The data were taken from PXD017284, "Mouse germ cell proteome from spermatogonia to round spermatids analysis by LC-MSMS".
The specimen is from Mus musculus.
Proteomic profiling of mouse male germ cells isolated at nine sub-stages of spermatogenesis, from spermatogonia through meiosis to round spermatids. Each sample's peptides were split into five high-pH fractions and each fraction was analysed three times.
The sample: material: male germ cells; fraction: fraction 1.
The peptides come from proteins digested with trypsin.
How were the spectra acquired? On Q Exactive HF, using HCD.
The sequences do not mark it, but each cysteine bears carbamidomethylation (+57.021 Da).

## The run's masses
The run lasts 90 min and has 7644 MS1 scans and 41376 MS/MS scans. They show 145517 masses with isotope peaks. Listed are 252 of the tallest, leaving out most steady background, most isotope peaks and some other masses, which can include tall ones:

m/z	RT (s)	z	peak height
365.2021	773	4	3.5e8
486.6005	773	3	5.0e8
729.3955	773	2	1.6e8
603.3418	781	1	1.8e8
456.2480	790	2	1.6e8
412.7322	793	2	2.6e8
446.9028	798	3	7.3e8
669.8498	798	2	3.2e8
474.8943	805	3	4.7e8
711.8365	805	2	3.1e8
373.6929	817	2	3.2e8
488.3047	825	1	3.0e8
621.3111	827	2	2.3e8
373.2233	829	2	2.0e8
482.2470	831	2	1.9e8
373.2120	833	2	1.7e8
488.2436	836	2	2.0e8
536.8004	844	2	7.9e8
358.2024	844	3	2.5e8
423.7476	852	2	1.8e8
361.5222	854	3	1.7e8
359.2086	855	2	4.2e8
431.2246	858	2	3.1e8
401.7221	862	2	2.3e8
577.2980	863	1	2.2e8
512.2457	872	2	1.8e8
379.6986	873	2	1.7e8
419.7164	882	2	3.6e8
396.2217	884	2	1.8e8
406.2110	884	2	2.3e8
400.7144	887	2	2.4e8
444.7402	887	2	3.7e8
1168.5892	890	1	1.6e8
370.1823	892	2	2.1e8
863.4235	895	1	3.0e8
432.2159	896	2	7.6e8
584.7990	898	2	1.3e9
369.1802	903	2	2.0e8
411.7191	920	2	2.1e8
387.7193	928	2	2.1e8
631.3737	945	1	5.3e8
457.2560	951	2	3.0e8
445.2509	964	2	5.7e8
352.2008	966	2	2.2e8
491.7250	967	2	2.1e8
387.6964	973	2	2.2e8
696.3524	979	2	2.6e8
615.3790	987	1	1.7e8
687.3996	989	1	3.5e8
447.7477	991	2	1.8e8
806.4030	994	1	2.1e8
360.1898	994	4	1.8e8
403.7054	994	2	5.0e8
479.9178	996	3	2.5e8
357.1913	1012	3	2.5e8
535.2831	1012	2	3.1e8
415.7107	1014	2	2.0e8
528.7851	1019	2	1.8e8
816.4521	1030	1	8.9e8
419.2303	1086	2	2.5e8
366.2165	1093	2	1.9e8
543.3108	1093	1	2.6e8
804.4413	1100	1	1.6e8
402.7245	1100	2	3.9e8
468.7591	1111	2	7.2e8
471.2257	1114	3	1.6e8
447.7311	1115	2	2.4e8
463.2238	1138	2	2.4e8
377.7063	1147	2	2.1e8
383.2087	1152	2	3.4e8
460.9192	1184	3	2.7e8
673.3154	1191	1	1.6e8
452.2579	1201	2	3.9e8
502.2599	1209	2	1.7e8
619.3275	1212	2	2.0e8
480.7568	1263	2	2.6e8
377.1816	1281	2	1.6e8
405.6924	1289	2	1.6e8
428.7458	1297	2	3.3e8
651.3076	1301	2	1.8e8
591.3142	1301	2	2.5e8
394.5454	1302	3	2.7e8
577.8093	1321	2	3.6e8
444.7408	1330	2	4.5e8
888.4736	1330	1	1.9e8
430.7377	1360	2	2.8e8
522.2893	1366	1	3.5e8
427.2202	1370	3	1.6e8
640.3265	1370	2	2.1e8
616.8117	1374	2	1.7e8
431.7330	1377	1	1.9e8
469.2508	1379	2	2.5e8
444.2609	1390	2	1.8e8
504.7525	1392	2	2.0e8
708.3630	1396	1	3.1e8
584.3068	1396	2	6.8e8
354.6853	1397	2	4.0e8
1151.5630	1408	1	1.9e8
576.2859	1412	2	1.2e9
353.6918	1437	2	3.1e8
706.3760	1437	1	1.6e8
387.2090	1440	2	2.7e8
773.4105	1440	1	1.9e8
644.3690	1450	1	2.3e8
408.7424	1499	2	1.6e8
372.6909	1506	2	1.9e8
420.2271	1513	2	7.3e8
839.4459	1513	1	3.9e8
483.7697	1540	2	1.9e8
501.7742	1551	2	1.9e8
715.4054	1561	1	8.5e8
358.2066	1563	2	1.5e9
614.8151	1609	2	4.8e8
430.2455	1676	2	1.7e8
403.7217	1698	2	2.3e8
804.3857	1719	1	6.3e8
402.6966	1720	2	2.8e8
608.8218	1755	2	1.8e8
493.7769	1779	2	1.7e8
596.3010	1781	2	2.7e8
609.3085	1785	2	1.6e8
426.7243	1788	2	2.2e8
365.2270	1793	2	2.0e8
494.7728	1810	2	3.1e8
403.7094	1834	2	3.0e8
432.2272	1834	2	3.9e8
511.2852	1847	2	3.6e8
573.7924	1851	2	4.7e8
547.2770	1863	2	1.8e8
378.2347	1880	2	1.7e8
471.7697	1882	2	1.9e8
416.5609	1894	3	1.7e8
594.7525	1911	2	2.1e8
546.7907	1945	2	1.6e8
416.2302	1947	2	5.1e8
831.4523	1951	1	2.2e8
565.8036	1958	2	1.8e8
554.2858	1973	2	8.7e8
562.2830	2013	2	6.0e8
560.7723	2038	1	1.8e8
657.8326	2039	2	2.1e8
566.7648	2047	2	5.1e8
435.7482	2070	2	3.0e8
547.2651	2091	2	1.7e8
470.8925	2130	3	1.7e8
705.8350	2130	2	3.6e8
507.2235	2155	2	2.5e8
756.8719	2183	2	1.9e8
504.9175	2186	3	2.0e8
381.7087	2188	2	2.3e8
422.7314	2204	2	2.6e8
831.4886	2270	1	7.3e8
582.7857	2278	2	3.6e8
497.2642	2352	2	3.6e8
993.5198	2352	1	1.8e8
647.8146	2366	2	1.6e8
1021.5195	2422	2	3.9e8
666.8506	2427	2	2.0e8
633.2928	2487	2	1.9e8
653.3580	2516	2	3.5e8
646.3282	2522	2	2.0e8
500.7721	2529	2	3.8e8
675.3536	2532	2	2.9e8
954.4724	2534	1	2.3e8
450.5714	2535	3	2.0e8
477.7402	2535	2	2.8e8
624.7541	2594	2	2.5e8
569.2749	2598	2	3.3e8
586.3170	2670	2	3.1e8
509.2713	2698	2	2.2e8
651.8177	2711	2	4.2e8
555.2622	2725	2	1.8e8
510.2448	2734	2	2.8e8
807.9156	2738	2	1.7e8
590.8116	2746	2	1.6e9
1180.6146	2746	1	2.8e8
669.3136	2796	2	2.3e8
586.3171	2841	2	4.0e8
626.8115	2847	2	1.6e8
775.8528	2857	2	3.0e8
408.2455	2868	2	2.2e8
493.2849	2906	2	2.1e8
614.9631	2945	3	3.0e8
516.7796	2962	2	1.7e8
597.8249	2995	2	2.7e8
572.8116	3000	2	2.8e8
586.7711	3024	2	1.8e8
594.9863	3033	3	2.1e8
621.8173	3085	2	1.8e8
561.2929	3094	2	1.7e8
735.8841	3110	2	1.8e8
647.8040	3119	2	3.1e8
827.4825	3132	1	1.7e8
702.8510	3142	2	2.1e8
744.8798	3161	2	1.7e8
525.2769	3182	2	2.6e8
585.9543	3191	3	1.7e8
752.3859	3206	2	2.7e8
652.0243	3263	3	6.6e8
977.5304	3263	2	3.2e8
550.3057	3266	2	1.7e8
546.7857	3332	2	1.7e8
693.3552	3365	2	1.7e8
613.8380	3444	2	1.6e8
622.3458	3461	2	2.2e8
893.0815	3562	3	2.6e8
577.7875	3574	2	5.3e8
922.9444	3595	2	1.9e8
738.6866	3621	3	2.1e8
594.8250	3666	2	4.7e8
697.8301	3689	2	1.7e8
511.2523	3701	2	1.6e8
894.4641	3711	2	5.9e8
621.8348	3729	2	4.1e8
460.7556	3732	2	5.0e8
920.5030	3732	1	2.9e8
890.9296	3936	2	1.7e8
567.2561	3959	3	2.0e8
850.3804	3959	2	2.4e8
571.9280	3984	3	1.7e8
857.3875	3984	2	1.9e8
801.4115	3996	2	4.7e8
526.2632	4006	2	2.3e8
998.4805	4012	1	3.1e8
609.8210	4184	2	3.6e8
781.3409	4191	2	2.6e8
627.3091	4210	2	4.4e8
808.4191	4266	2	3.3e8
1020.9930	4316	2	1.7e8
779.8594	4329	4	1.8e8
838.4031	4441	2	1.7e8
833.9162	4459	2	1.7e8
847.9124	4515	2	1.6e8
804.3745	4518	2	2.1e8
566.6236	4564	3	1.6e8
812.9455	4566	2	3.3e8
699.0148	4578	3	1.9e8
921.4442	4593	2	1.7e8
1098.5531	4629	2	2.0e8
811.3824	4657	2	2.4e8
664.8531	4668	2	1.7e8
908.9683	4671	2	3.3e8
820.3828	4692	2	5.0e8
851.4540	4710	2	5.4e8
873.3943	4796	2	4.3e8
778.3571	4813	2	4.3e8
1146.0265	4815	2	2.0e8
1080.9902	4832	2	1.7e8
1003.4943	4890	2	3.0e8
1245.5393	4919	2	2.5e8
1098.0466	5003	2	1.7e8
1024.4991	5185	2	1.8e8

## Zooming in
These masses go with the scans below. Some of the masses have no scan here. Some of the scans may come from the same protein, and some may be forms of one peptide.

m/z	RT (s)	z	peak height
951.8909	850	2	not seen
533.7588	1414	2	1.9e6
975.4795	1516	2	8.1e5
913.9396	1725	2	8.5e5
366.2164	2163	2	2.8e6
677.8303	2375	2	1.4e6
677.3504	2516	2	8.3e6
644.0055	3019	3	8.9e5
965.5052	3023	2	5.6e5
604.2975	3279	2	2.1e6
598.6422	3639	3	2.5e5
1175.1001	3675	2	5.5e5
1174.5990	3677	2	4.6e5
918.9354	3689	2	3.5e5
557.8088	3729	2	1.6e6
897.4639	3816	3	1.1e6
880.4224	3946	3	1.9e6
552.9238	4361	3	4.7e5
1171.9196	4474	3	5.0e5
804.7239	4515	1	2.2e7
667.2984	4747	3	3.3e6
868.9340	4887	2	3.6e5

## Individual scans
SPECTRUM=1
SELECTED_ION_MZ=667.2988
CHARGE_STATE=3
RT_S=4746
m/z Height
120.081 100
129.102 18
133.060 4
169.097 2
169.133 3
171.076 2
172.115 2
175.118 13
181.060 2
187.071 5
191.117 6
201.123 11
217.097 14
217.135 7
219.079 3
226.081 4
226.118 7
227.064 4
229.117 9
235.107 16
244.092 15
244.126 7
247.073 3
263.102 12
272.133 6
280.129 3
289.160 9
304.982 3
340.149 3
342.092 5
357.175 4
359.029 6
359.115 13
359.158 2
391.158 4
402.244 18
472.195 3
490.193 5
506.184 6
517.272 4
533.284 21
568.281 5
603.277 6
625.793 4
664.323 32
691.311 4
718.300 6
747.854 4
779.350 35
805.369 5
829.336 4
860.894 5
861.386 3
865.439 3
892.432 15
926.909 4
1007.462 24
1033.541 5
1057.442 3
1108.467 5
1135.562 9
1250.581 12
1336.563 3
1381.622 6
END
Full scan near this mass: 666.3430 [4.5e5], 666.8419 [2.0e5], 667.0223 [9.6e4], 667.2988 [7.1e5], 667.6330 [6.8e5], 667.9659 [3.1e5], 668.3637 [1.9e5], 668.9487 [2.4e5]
Candidates:
1) FDQDLMDKDIDMMLNR, probability 99%
Assignments: 120.08 -> F immonium, 175.12 -> y1, 201.12 -> DL-CO internal, 219.08 -> MD-CO internal, 229.12 -> DL internal, 235.11 -> a2, 244.09 -> DQ internal, 244.13 -> DK internal, 247.07 -> MD internal, 263.10 -> b2, 272.13 -> y2-NH3, 289.16 -> y2, 357.18 -> QDL internal, 391.16 -> b3, 402.24 -> y3, 490.19 -> MDKD internal, 506.18 -> b4, 533.28 -> y4, 568.28 -> y9++, 625.79 -> y10++, 664.32 -> y5, 691.31 -> y11++, 747.85 -> y12++, 779.35 -> y6, 805.37 -> y13++, 892.43 -> y7, 926.91 -> y15++, 1007.46 -> y8, 1108.47 -> b9, 1135.56 -> y9, 1250.58 -> y10, 1336.56 -> b11, 1381.62 -> y11

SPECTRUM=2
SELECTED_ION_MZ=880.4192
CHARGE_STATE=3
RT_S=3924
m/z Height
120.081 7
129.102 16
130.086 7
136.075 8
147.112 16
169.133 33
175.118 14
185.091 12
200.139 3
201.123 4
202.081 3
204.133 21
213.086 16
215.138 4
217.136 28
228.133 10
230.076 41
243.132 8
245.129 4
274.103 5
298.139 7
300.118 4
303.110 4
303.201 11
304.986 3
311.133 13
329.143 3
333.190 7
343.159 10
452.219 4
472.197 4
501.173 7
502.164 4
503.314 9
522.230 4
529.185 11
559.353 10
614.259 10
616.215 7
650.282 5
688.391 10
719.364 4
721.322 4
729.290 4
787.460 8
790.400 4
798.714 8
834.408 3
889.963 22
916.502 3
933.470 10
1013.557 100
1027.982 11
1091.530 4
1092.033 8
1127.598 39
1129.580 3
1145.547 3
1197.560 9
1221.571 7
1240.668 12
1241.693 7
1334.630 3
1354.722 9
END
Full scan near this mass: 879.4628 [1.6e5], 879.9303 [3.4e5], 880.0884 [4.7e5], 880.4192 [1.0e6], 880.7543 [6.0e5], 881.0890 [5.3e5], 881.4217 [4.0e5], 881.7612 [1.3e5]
Candidates:
1) DNLELPSAEHQAIESSQAGVETWK, probability 90%
Assignments: 129.10 -> y1-H2O, 130.09 -> y1-NH3, 147.11 -> y1, 202.08 -> a2, 230.08 -> b2, 333.19 -> y2, 343.16 -> b3, 472.20 -> b4, 719.36 -> y6, 790.40 -> y7, 1027.98 -> y19++, 1221.57 -> y11, 1334.63 -> y12

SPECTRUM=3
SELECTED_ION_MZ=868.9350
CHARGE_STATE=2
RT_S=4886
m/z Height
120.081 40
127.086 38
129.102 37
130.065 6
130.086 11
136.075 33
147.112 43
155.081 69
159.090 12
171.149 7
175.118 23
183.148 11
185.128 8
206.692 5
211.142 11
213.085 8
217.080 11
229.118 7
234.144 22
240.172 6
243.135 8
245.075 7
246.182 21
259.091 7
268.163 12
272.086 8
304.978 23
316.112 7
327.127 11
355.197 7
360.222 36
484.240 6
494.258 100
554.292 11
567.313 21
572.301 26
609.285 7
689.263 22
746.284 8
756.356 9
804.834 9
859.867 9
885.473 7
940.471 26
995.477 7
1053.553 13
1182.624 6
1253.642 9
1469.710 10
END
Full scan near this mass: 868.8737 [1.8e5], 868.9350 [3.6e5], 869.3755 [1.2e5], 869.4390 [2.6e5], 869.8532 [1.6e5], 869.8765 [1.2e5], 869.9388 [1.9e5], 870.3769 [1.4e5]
Candidates:
1) GPLSEAELALFDPYSK, probability 99%
Assignments: 120.08 -> F immonium, 127.09 -> a2, 129.10 -> y1-H2O, 130.09 -> y1-NH3, 136.08 -> Y immonium, 147.11 -> y1, 155.08 -> b2, 183.15 -> PL-CO internal, 185.13 -> LA internal, 211.14 -> PL internal, 213.09 -> DP internal, 217.08 -> SE internal, 234.14 -> y2, 240.17 -> a3, 243.14 -> EL internal, 268.16 -> b3, 355.20 -> b4, 484.24 -> b5, 494.26 -> y4, 609.29 -> y5, 756.36 -> y6, 940.47 -> y8, 1053.55 -> y9, 1253.64 -> y11, 1469.71 -> y13

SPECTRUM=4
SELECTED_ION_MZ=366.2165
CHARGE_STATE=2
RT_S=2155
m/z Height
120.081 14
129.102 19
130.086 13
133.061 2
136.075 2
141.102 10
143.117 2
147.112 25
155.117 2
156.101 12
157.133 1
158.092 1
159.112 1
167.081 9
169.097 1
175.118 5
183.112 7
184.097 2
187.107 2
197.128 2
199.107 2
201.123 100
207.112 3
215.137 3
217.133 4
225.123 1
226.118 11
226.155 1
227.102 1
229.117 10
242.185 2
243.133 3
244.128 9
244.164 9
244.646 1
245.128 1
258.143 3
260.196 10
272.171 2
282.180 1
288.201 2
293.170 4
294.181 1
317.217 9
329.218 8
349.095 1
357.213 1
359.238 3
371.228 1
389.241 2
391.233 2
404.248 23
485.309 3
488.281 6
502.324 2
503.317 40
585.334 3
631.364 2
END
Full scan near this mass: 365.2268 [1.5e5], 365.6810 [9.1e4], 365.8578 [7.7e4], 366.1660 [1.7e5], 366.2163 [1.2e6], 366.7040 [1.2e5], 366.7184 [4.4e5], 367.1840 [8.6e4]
Candidates:
1) DIVSGLK, probability 80%
2) ISGVEVK, probability 15%
More than one sequence is compatible with the scan.
Assignments (first sequence): 129.10 -> y1-H2O, 130.09 -> y1-NH3, 147.11 -> y1, 159.11 -> VS-CO internal, 169.10 -> VS-H2O internal, 187.11 -> VS internal, 201.12 -> a2, 226.12 -> VSG-H2O internal, 229.12 -> b2, 242.19 -> y2-H2O, 244.13 -> VSG internal, 258.14 -> SGL internal, 260.20 -> y2, 317.22 -> y3, 357.21 -> prec-H2O++, 404.25 -> y4, 485.31 -> y5-H2O, 503.32 -> y5

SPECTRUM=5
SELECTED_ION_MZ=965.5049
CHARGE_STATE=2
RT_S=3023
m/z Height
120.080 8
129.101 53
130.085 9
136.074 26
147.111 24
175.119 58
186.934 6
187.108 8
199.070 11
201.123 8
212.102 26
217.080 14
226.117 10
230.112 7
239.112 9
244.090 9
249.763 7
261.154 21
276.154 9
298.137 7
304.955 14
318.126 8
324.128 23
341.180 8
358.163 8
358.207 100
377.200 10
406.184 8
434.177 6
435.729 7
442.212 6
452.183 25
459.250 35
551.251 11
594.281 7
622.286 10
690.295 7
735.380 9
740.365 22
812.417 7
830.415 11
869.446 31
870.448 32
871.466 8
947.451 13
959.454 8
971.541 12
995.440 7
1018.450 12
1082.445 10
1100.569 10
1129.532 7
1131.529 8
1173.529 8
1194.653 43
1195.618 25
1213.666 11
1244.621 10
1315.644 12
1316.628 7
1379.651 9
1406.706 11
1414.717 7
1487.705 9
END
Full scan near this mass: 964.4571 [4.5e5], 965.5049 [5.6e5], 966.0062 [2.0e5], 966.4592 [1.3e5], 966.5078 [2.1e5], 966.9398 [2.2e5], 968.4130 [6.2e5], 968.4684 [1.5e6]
Candidates:
1) VSESEGKLEGLATAVTPNK, probability 90%
Assignments: 129.10 -> y1-H2O, 130.09 -> y1-NH3, 147.11 -> y1, 187.11 -> b2, 261.15 -> y2, 298.14 -> b3-H2O, 341.18 -> y3-NH3, 358.21 -> y3, 459.25 -> y4, 812.42 -> b8-H2O, 830.42 -> b8, 959.45 -> b9, 971.54 -> y10, 1100.57 -> y11, 1213.67 -> y12

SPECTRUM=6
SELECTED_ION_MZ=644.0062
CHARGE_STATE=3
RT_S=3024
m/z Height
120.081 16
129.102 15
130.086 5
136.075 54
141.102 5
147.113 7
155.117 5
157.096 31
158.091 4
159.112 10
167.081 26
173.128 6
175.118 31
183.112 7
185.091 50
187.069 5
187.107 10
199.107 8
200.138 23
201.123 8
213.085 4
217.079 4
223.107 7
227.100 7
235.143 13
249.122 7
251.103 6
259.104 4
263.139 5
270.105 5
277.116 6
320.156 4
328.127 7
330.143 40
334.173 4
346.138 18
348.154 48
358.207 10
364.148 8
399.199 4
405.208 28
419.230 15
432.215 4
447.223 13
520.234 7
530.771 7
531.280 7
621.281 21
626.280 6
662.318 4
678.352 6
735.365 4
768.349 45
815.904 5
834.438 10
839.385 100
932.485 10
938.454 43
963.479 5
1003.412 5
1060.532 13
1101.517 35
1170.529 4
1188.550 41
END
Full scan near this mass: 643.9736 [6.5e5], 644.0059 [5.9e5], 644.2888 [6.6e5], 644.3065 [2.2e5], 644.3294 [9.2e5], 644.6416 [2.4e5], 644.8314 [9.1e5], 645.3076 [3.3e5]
The same neutral mass as scan 5, at another charge and at about the same time. Recurring here: that scan's b2, y1 and y3.
Candidates:
1) VSESEGKLEGLATAVTPNK, probability 60%
Assignments: 129.10 -> y1-H2O, 130.09 -> y1-NH3, 147.11 -> y1, 159.11 -> a2, 187.11 -> b2, 358.21 -> y3

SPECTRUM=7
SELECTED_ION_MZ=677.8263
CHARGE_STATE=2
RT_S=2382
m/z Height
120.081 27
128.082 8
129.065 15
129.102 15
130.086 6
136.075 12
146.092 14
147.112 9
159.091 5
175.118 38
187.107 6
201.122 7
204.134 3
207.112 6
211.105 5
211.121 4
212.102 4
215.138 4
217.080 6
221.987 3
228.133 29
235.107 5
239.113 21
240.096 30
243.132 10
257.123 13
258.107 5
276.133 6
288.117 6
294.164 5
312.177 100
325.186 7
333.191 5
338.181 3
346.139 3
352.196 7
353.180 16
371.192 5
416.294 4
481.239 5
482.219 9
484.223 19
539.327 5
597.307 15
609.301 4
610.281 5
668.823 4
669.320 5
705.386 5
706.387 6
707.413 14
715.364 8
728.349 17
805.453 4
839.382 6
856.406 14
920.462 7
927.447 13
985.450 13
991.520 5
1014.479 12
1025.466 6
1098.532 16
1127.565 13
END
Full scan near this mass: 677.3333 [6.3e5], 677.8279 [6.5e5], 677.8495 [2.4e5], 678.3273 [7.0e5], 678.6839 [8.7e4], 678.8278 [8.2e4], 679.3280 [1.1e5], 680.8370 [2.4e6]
Candidates:
1) QQLEQMLGDHR, probability 99%
Assignments: 175.12 -> y1, 215.14 -> LE-CO internal, 239.11 -> b2-H2O, 240.10 -> b2-NH3, 243.13 -> LE internal, 257.12 -> b2, 258.11 -> EQ internal, 294.16 -> y2-H2O, 312.18 -> y2, 352.20 -> b3-H2O, 353.18 -> b3-NH3, 371.19 -> QLE internal, 481.24 -> b4-H2O, 482.22 -> b4-NH3, 484.22 -> y4, 597.31 -> y5, 609.30 -> b5-H2O, 610.28 -> b5-NH3, 668.82 -> prec-H2O++, 669.32 -> prec-NH3++, 728.35 -> y6, 839.38 -> y7-NH3, 856.41 -> y7, 985.45 -> y8, 1025.47 -> b9-H2O, 1098.53 -> y9

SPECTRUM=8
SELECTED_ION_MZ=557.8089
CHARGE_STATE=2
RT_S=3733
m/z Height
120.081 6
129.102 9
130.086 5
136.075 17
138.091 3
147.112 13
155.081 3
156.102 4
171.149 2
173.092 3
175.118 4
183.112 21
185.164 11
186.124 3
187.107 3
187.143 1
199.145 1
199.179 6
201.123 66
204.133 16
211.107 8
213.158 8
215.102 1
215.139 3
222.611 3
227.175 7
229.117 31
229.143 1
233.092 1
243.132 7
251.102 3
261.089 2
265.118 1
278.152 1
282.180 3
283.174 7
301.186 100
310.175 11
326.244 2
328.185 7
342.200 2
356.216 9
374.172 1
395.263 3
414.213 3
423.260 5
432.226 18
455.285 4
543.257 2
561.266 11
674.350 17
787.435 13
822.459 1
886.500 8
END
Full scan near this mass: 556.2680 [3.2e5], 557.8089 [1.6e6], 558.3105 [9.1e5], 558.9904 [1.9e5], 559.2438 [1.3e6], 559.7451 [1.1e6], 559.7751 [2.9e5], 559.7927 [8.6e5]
Candidates:
1) EVVLLEMPGK, probability 99%
Assignments: 129.10 -> y1-H2O, 130.09 -> y1-NH3, 147.11 -> y1, 155.08 -> PG internal, 171.15 -> VV-CO internal, 185.16 -> VL-CO internal, 186.12 -> y2-H2O, 187.11 -> y2-NH3, 199.15 -> VV internal, 199.18 -> LL-CO internal, 201.12 -> a2, 204.13 -> y2, 211.11 -> b2-H2O, 213.16 -> VL internal, 215.14 -> LE-CO internal, 227.18 -> LL internal, 229.12 -> b2, 233.09 -> EM-CO internal, 243.13 -> LE internal, 261.09 -> EM internal, 283.17 -> y3-H2O, 301.19 -> y3, 310.18 -> b3-H2O, 326.24 -> VLL internal, 328.19 -> b3, 356.22 -> LLE internal, 374.17 -> LEM internal, 414.21 -> y4-H2O, 423.26 -> b4-H2O, 432.23 -> y4, 455.29 -> VLLE internal, 543.26 -> y5-H2O, 561.27 -> y5, 674.35 -> y6, 787.44 -> y7, 886.50 -> y8

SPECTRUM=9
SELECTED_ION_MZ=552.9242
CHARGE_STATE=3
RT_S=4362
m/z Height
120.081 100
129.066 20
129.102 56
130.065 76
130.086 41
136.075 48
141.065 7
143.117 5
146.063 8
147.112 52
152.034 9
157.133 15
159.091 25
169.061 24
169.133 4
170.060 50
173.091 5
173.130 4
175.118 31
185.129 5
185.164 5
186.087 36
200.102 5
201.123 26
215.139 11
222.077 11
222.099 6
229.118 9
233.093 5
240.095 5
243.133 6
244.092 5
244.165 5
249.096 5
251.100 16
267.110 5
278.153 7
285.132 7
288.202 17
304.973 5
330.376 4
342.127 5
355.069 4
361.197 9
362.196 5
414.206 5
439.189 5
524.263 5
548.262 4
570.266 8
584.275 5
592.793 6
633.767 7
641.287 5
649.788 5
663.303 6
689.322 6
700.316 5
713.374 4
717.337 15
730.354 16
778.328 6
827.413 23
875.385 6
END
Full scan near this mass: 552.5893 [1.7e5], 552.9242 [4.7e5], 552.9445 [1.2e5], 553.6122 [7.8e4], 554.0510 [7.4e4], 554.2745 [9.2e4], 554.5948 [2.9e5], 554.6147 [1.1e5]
Candidates: unassigned

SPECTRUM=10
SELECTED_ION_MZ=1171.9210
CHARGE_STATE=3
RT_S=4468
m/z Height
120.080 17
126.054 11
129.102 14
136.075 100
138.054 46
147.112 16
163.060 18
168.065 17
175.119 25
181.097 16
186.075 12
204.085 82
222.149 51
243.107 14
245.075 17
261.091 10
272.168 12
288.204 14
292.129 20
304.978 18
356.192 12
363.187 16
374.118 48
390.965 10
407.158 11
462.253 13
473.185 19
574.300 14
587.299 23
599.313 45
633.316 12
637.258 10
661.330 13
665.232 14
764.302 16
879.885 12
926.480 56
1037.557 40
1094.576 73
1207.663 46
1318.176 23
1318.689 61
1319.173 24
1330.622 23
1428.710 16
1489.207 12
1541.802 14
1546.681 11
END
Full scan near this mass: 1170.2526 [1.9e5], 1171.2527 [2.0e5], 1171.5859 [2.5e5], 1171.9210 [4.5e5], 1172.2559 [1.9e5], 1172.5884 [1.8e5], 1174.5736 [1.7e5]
Candidates:
1) YQDEEVLPPEHISPQVTNEVLGPELVHVSEK at M+2, probability 85%
Assignments: 129.10 -> y1-H2O, 136.08 -> Y immonium, 147.11 -> y1, 292.13 -> b2, 363.19 -> y3, 374.12 -> DEE internal, 407.16 -> b3, 462.25 -> y4, 473.19 -> DEEV internal, 574.30 -> PPEHI internal, 599.31 -> y5, 661.33 -> PPEHIS internal, 665.23 -> b5, 764.30 -> b6, 1037.56 -> y9, 1094.58 -> y10, 1207.66 -> y11, 1318.18 -> y24++

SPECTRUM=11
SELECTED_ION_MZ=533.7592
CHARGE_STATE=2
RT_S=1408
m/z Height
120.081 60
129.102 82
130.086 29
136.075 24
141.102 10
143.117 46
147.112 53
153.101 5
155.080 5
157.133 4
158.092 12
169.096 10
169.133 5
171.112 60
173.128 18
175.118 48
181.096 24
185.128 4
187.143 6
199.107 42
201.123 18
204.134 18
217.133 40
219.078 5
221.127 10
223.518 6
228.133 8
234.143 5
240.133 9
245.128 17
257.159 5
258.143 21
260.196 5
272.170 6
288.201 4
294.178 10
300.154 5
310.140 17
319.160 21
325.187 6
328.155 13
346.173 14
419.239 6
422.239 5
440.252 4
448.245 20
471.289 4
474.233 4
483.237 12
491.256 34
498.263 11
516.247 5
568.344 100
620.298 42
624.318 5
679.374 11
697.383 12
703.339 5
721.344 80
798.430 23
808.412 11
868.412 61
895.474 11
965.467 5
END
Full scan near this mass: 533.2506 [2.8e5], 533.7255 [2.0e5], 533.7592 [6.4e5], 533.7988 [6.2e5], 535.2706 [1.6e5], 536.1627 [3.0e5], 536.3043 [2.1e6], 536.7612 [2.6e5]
Candidates:
1) TPFTEGTSAR, probability 99%
Assignments: 120.08 -> F immonium, 158.09 -> y1-NH3, 171.11 -> a2, 175.12 -> y1, 181.10 -> b2-H2O, 199.11 -> b2, 346.17 -> b3, 474.23 -> y5-NH3, 483.24 -> y9++, 491.26 -> y5, 620.30 -> y6, 703.34 -> y7-H2O, 721.34 -> y7, 868.41 -> y8, 965.47 -> y9
Probable second peptide in the scan: AVPTEPPVQK, 2+, precursor 533.30. Ions: 147.11 -> y1, 471.29 -> y4, 568.34 -> y5, 697.38 -> y6, 798.43 -> y7

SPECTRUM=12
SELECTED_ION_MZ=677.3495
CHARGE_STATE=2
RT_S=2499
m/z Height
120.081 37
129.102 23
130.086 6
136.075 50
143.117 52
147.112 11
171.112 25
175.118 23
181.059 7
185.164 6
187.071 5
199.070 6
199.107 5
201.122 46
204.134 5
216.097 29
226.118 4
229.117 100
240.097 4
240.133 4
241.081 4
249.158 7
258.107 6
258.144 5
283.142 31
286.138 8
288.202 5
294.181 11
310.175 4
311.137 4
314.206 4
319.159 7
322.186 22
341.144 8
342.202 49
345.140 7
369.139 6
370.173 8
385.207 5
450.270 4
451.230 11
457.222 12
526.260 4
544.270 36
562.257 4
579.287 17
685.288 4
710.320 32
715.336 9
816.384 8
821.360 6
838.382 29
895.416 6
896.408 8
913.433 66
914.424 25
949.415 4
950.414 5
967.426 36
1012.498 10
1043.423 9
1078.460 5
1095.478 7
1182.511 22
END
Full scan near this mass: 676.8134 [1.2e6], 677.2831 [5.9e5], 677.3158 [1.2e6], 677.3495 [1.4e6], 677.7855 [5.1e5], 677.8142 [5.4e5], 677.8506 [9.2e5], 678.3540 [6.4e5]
Candidates:
1) DLIVPTGNPQDGK, probability 99%
Assignments: 129.10 -> y1-H2O, 130.09 -> y1-NH3, 147.11 -> y1, 201.12 -> a2, 204.13 -> y2, 229.12 -> b2, 314.21 -> a3, 319.16 -> y3, 341.14 -> PQD internal, 342.20 -> b3, 370.17 -> PTGN internal, 457.22 -> y9++, 526.26 -> y5-H2O, 544.27 -> y5, 715.34 -> y7, 816.38 -> y8, 895.42 -> y9-H2O, 896.41 -> y9-NH3, 913.43 -> y9, 1012.50 -> y10

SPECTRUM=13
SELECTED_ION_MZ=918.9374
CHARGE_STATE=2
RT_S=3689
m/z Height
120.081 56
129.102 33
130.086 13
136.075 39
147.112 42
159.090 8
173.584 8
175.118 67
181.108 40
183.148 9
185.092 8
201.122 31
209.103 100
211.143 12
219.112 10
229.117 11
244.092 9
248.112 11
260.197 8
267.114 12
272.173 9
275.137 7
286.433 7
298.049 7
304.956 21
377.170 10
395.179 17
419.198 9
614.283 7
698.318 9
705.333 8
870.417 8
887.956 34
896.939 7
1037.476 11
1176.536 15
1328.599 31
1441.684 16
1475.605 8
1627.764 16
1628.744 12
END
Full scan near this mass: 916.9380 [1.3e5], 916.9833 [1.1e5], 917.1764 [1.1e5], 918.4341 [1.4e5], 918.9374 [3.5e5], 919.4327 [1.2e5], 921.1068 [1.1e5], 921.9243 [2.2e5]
Candidates:
1) HAWLYQAEEEFEKR at M+1, probability 90%
Assignments: 120.08 -> F immonium, 136.08 -> Y immonium, 159.09 -> W immonium, 175.12 -> y1, 181.11 -> a2, 209.10 -> b2, 377.17 -> b3-H2O, 395.18 -> b3, 870.42 -> b7, 1037.48 -> y8, 1328.60 -> y10, 1441.68 -> y11, 1627.76 -> y12

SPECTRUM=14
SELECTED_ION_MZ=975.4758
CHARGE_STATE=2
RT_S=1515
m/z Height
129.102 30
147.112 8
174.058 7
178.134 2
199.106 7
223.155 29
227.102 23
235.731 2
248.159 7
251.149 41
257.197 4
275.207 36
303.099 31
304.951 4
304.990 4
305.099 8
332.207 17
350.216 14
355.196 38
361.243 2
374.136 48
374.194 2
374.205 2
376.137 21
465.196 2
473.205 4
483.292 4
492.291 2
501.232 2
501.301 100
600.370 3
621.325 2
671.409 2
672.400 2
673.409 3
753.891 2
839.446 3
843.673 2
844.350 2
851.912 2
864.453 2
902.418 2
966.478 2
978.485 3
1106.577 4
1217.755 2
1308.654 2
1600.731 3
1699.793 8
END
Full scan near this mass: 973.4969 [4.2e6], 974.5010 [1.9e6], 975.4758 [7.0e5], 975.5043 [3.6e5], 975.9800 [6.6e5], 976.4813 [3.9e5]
Candidates:
1) HLVYESDKNKDEMLTK, probability 99%
Assignments: 129.10 -> y1-H2O, 147.11 -> y1, 223.16 -> a2, 248.16 -> y2, 251.15 -> b2, 332.21 -> b3-H2O, 350.22 -> b3, 361.24 -> y3, 492.29 -> y4, 621.33 -> y5, 851.91 -> b14++, 864.45 -> y7, 902.42 -> b15++, 966.48 -> prec-H2O++, 978.49 -> y8, 1106.58 -> y9, 1308.65 -> y11, 1600.73 -> y13, 1699.79 -> y14

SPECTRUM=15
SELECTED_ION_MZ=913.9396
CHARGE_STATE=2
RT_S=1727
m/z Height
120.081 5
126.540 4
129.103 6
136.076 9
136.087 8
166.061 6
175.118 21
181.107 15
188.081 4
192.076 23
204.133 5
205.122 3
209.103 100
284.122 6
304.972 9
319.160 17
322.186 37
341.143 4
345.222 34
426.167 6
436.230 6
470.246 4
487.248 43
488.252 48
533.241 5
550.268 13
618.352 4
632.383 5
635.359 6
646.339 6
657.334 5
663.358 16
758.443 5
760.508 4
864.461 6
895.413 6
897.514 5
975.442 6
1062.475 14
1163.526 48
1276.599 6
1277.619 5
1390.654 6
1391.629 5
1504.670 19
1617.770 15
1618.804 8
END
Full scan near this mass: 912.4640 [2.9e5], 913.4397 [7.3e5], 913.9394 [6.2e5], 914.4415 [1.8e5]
Candidates:
1) AHLNNITSSGGEQGDGLR at M+1, probability 99%
Assignments: 175.12 -> y1, 181.11 -> a2, 209.10 -> b2, 322.19 -> b3, 345.22 -> y3, 436.23 -> b4, 533.24 -> b5-NH3, 550.27 -> b5, 635.36 -> a6, 646.34 -> b6-NH3, 663.36 -> b6, 975.44 -> y10, 1062.48 -> y11, 1163.53 -> y12, 1276.60 -> y13, 1390.65 -> y14, 1504.67 -> y15, 1617.77 -> y16

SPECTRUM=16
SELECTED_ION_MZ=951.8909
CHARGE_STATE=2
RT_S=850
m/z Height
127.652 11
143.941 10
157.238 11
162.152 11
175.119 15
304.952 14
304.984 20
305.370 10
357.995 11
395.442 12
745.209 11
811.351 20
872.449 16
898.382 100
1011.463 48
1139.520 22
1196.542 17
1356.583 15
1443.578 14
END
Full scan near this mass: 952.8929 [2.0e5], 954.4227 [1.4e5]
Candidates:
1) NSGNSSCGGAISSSSSNSSR, probability 90%
Assignments: 175.12 -> y1, 811.35 -> y8, 898.38 -> y9, 1011.46 -> y10, 1139.52 -> y12, 1196.54 -> y13, 1356.58 -> y14

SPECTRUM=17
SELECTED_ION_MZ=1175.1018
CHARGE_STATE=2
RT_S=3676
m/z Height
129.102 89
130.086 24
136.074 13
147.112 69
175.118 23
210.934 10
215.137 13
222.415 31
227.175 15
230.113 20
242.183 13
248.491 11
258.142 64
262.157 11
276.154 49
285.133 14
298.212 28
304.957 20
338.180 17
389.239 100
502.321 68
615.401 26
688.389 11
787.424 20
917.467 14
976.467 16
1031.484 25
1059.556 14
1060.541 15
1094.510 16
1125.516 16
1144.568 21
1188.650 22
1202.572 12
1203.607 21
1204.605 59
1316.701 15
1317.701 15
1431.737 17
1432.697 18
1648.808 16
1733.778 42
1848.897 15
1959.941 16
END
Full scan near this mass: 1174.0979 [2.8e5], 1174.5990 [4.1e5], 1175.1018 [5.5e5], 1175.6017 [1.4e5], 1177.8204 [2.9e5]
Candidates:
1) KLNSGSLSEDLGSAGGSGDIILEK at M+2, probability 90%
Assignments: 129.10 -> y1-H2O, 130.09 -> y1-NH3, 147.11 -> y1, 227.18 -> II internal, 242.18 -> b2, 258.14 -> y2-H2O, 276.15 -> y2, 389.24 -> y3, 502.32 -> y4, 615.40 -> y5, 787.42 -> b8, 1031.48 -> b10, 1059.56 -> y11, 1144.57 -> b11, 1203.61 -> y13, 1204.61 -> y13 13C, 1316.70 -> y14, 1317.70 -> y14 13C, 1431.74 -> y15

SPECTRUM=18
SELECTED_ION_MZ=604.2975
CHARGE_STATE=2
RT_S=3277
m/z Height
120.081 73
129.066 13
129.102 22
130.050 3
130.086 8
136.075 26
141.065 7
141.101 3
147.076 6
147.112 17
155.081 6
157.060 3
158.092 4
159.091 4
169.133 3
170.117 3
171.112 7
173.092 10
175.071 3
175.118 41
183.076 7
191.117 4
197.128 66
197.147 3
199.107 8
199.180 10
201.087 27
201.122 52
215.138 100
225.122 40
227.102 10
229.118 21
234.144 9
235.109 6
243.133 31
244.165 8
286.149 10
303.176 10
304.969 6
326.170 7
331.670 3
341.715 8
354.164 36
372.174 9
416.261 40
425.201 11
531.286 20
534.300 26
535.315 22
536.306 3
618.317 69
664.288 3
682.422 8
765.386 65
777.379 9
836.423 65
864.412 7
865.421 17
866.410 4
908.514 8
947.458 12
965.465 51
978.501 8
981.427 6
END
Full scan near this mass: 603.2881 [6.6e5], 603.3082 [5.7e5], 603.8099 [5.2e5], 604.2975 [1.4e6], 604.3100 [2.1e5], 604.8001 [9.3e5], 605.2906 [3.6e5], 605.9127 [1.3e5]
Candidates:
1) ELEAFSDLQR, probability 99%
Assignments: 120.08 -> F immonium, 158.09 -> y1-NH3, 173.09 -> EA-CO internal, 175.12 -> y1, 183.08 -> EA-H2O internal, 201.09 -> EA internal, 201.12 -> DL-CO internal, 215.14 -> a2, 225.12 -> b2-H2O, 229.12 -> DL internal, 235.11 -> FS internal, 243.13 -> b2, 286.15 -> y2-NH3, 303.18 -> y2, 354.16 -> b3-H2O, 372.17 -> b3, 416.26 -> y3, 425.20 -> b4-H2O, 531.29 -> y4, 618.32 -> y5, 765.39 -> y6, 836.42 -> y7, 947.46 -> y8-H2O, 965.47 -> y8

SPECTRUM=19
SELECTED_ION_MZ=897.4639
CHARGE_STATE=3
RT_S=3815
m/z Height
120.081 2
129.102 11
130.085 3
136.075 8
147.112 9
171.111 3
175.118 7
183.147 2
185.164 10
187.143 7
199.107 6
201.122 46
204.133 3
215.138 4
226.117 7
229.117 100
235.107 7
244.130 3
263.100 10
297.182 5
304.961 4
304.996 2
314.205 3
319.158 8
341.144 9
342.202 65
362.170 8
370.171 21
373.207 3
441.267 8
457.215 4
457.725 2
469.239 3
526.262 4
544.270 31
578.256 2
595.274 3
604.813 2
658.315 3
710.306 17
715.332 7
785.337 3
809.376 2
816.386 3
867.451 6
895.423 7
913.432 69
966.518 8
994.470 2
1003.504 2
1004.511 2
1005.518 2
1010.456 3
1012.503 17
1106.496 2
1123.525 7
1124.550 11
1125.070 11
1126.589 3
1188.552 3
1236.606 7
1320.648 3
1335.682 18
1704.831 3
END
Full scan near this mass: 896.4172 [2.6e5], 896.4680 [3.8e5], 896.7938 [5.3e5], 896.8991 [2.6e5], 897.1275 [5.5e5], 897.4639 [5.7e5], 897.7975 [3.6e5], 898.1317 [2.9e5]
Candidates:
1) DLIVPTGNPQDGKDLIVPTGNPQDGK at M+2, probability 99%
Assignments: 129.10 -> y1-H2O, 130.09 -> y1-NH3, 147.11 -> y1, 171.11 -> PT-CO internal, 199.11 -> PT internal, 201.12 -> a2, 204.13 -> y2, 226.12 -> PQ internal, 229.12 -> b2, 244.13 -> KD internal, 314.21 -> a3, 319.16 -> y3, 341.14 -> PQD internal, 342.20 -> b3, 370.17 -> PTGN internal, 441.27 -> b4, 457.22 -> y9++, 526.26 -> y5-H2O, 544.27 -> y5, 658.32 -> y6, 715.33 -> y7, 816.39 -> y8, 895.42 -> y9-H2O, 913.43 -> y9, 1012.50 -> y10, 1124.55 -> y22++, 1335.68 -> b13

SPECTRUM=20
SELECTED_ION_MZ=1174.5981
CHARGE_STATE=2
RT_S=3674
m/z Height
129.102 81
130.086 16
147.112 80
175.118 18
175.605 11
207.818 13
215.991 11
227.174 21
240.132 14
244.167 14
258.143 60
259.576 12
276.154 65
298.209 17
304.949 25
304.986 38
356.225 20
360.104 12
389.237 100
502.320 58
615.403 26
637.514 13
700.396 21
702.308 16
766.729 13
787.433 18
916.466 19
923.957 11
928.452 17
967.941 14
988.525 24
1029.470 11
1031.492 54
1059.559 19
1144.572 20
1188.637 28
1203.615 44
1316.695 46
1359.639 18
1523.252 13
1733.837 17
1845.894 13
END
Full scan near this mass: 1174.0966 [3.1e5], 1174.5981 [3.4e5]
Candidates:
1) KLNSGSLSEDLGSAGGSGDIILEK at M+1, probability 99%
Assignments: 129.10 -> y1-H2O, 130.09 -> y1-NH3, 147.11 -> y1, 227.17 -> II internal, 258.14 -> y2-H2O, 276.15 -> y2, 356.23 -> b3, 389.24 -> y3, 502.32 -> y4, 615.40 -> y5, 700.40 -> b7, 787.43 -> b8, 916.47 -> b9, 988.53 -> y10, 1031.49 -> b10, 1059.56 -> y11, 1144.57 -> b11, 1203.62 -> y13, 1316.70 -> y14

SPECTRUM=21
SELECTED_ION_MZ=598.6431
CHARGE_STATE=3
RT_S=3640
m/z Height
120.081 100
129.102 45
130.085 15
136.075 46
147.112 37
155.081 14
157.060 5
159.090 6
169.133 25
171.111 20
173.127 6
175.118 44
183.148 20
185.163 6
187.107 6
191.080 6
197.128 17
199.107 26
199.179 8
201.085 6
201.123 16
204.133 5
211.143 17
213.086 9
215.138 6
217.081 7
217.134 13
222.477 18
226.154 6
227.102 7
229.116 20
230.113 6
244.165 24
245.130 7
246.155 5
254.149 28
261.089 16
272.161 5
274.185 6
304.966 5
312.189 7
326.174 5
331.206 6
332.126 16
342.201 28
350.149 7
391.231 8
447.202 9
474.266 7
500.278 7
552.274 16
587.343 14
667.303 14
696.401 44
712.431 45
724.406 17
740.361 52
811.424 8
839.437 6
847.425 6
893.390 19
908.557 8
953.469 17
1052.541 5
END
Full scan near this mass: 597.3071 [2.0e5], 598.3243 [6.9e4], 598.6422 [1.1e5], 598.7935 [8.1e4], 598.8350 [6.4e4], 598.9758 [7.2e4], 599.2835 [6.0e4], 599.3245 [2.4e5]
Candidates:
1) TPLMEAVVNN[Deamidated]HLEVAR, probability 90%
2) TPLMEAVVN[Deamidated]NHLEVAR, probability 10%
The fragments leave the site open.
Assignments (first sequence): 171.11 -> a2, 175.12 -> y1, 199.11 -> b2, 246.16 -> y2, 312.19 -> b3, 474.27 -> y4, 587.34 -> y5, 724.41 -> y6, 839.44 -> y7, 953.47 -> y8, 1052.54 -> y9

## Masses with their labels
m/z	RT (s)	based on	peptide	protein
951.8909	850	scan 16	NSGNSSCGGAISSSSSNSSR	Osbpl11
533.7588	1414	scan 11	TPFTEGTSAR	Cit
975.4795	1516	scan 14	HLVYESDKNKDEMLTK	Rcn1
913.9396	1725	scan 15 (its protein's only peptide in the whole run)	AHLNNITSSGGEQGDGLR at M+1	Spice1 (rests on one peptide)
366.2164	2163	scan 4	DIVSGLK (uncertain)	-
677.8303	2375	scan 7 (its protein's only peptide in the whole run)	QQLEQMLGDHR	Spice1 (rests on one peptide)
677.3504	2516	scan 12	DLIVPTGNPQDGK	Nxf2
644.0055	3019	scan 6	VSESEGKLEGLATAVTPNK (uncertain)	Osbpl11, if the peptide is right
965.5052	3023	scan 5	VSESEGKLEGLATAVTPNK	Osbpl11
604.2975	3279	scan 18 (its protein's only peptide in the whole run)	ELEAFSDLQR	Haus3 (rests on one peptide)
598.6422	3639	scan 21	TPLMEAVVNN[Deamidated]HLEVAR (site uncertain)	Ehmt2
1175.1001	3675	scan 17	KLNSGSLSEDLGSAGGSGDIILEK at M+2	Ehmt2
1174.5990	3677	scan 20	KLNSGSLSEDLGSAGGSGDIILEK at M+1	Ehmt2
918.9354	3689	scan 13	HAWLYQAEEEFEKR at M+1	Ess2
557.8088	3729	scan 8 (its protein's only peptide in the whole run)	EVVLLEMPGK	Bend2 (rests on one peptide)
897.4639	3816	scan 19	DLIVPTGNPQDGKDLIVPTGNPQDGK at M+2	Nxf2
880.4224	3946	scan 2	DNLELPSAEHQAIESSQAGVETWK	Ess2
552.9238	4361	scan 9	unlabelled	-
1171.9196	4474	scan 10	YQDEEVLPPEHISPQVTNEVLGPELVHVSEK at M+2	Dlg1
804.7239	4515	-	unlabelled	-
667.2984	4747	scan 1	FDQDLMDKDIDMMLNR	Nxf2
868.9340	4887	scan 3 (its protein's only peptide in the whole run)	GPLSEAELALFDPYSK	Snx15 (rests on one peptide)

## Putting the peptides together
- Scans 1, 12 and 19: 3 peptides of Tip-associated protein (Nxf2, Q4ZGD8). These scans cover residues 240-255 and 387-412 of its 691 residues.
- Scans 2 and 13: 2 peptides of Splicing factor ESS-2 homolog (Ess2, O70279). These scans cover residues 181-194 and 197-220 of its 479 residues.
- Scans 5 and 16: 2 peptides of Oxysterol-binding protein-related protein 11 (Osbpl11, Q8CI95). These scans cover residues 12-50 of its 751 residues. Scan 6 may belong here too.
- Scans 7 and 15: 2 peptides of Spindle and centriole-associated protein 1 (Spice1, Q8C804). These scans cover residues 400-410 and 688-705 of its 860 residues.
- Scans 17, 20 and 21: 2 peptides of Histone-lysine N-methyltransferase EHMT2 (Ehmt2, Q9Z148). These scans cover residues 282-305 and 773-788 of its 1263 residues.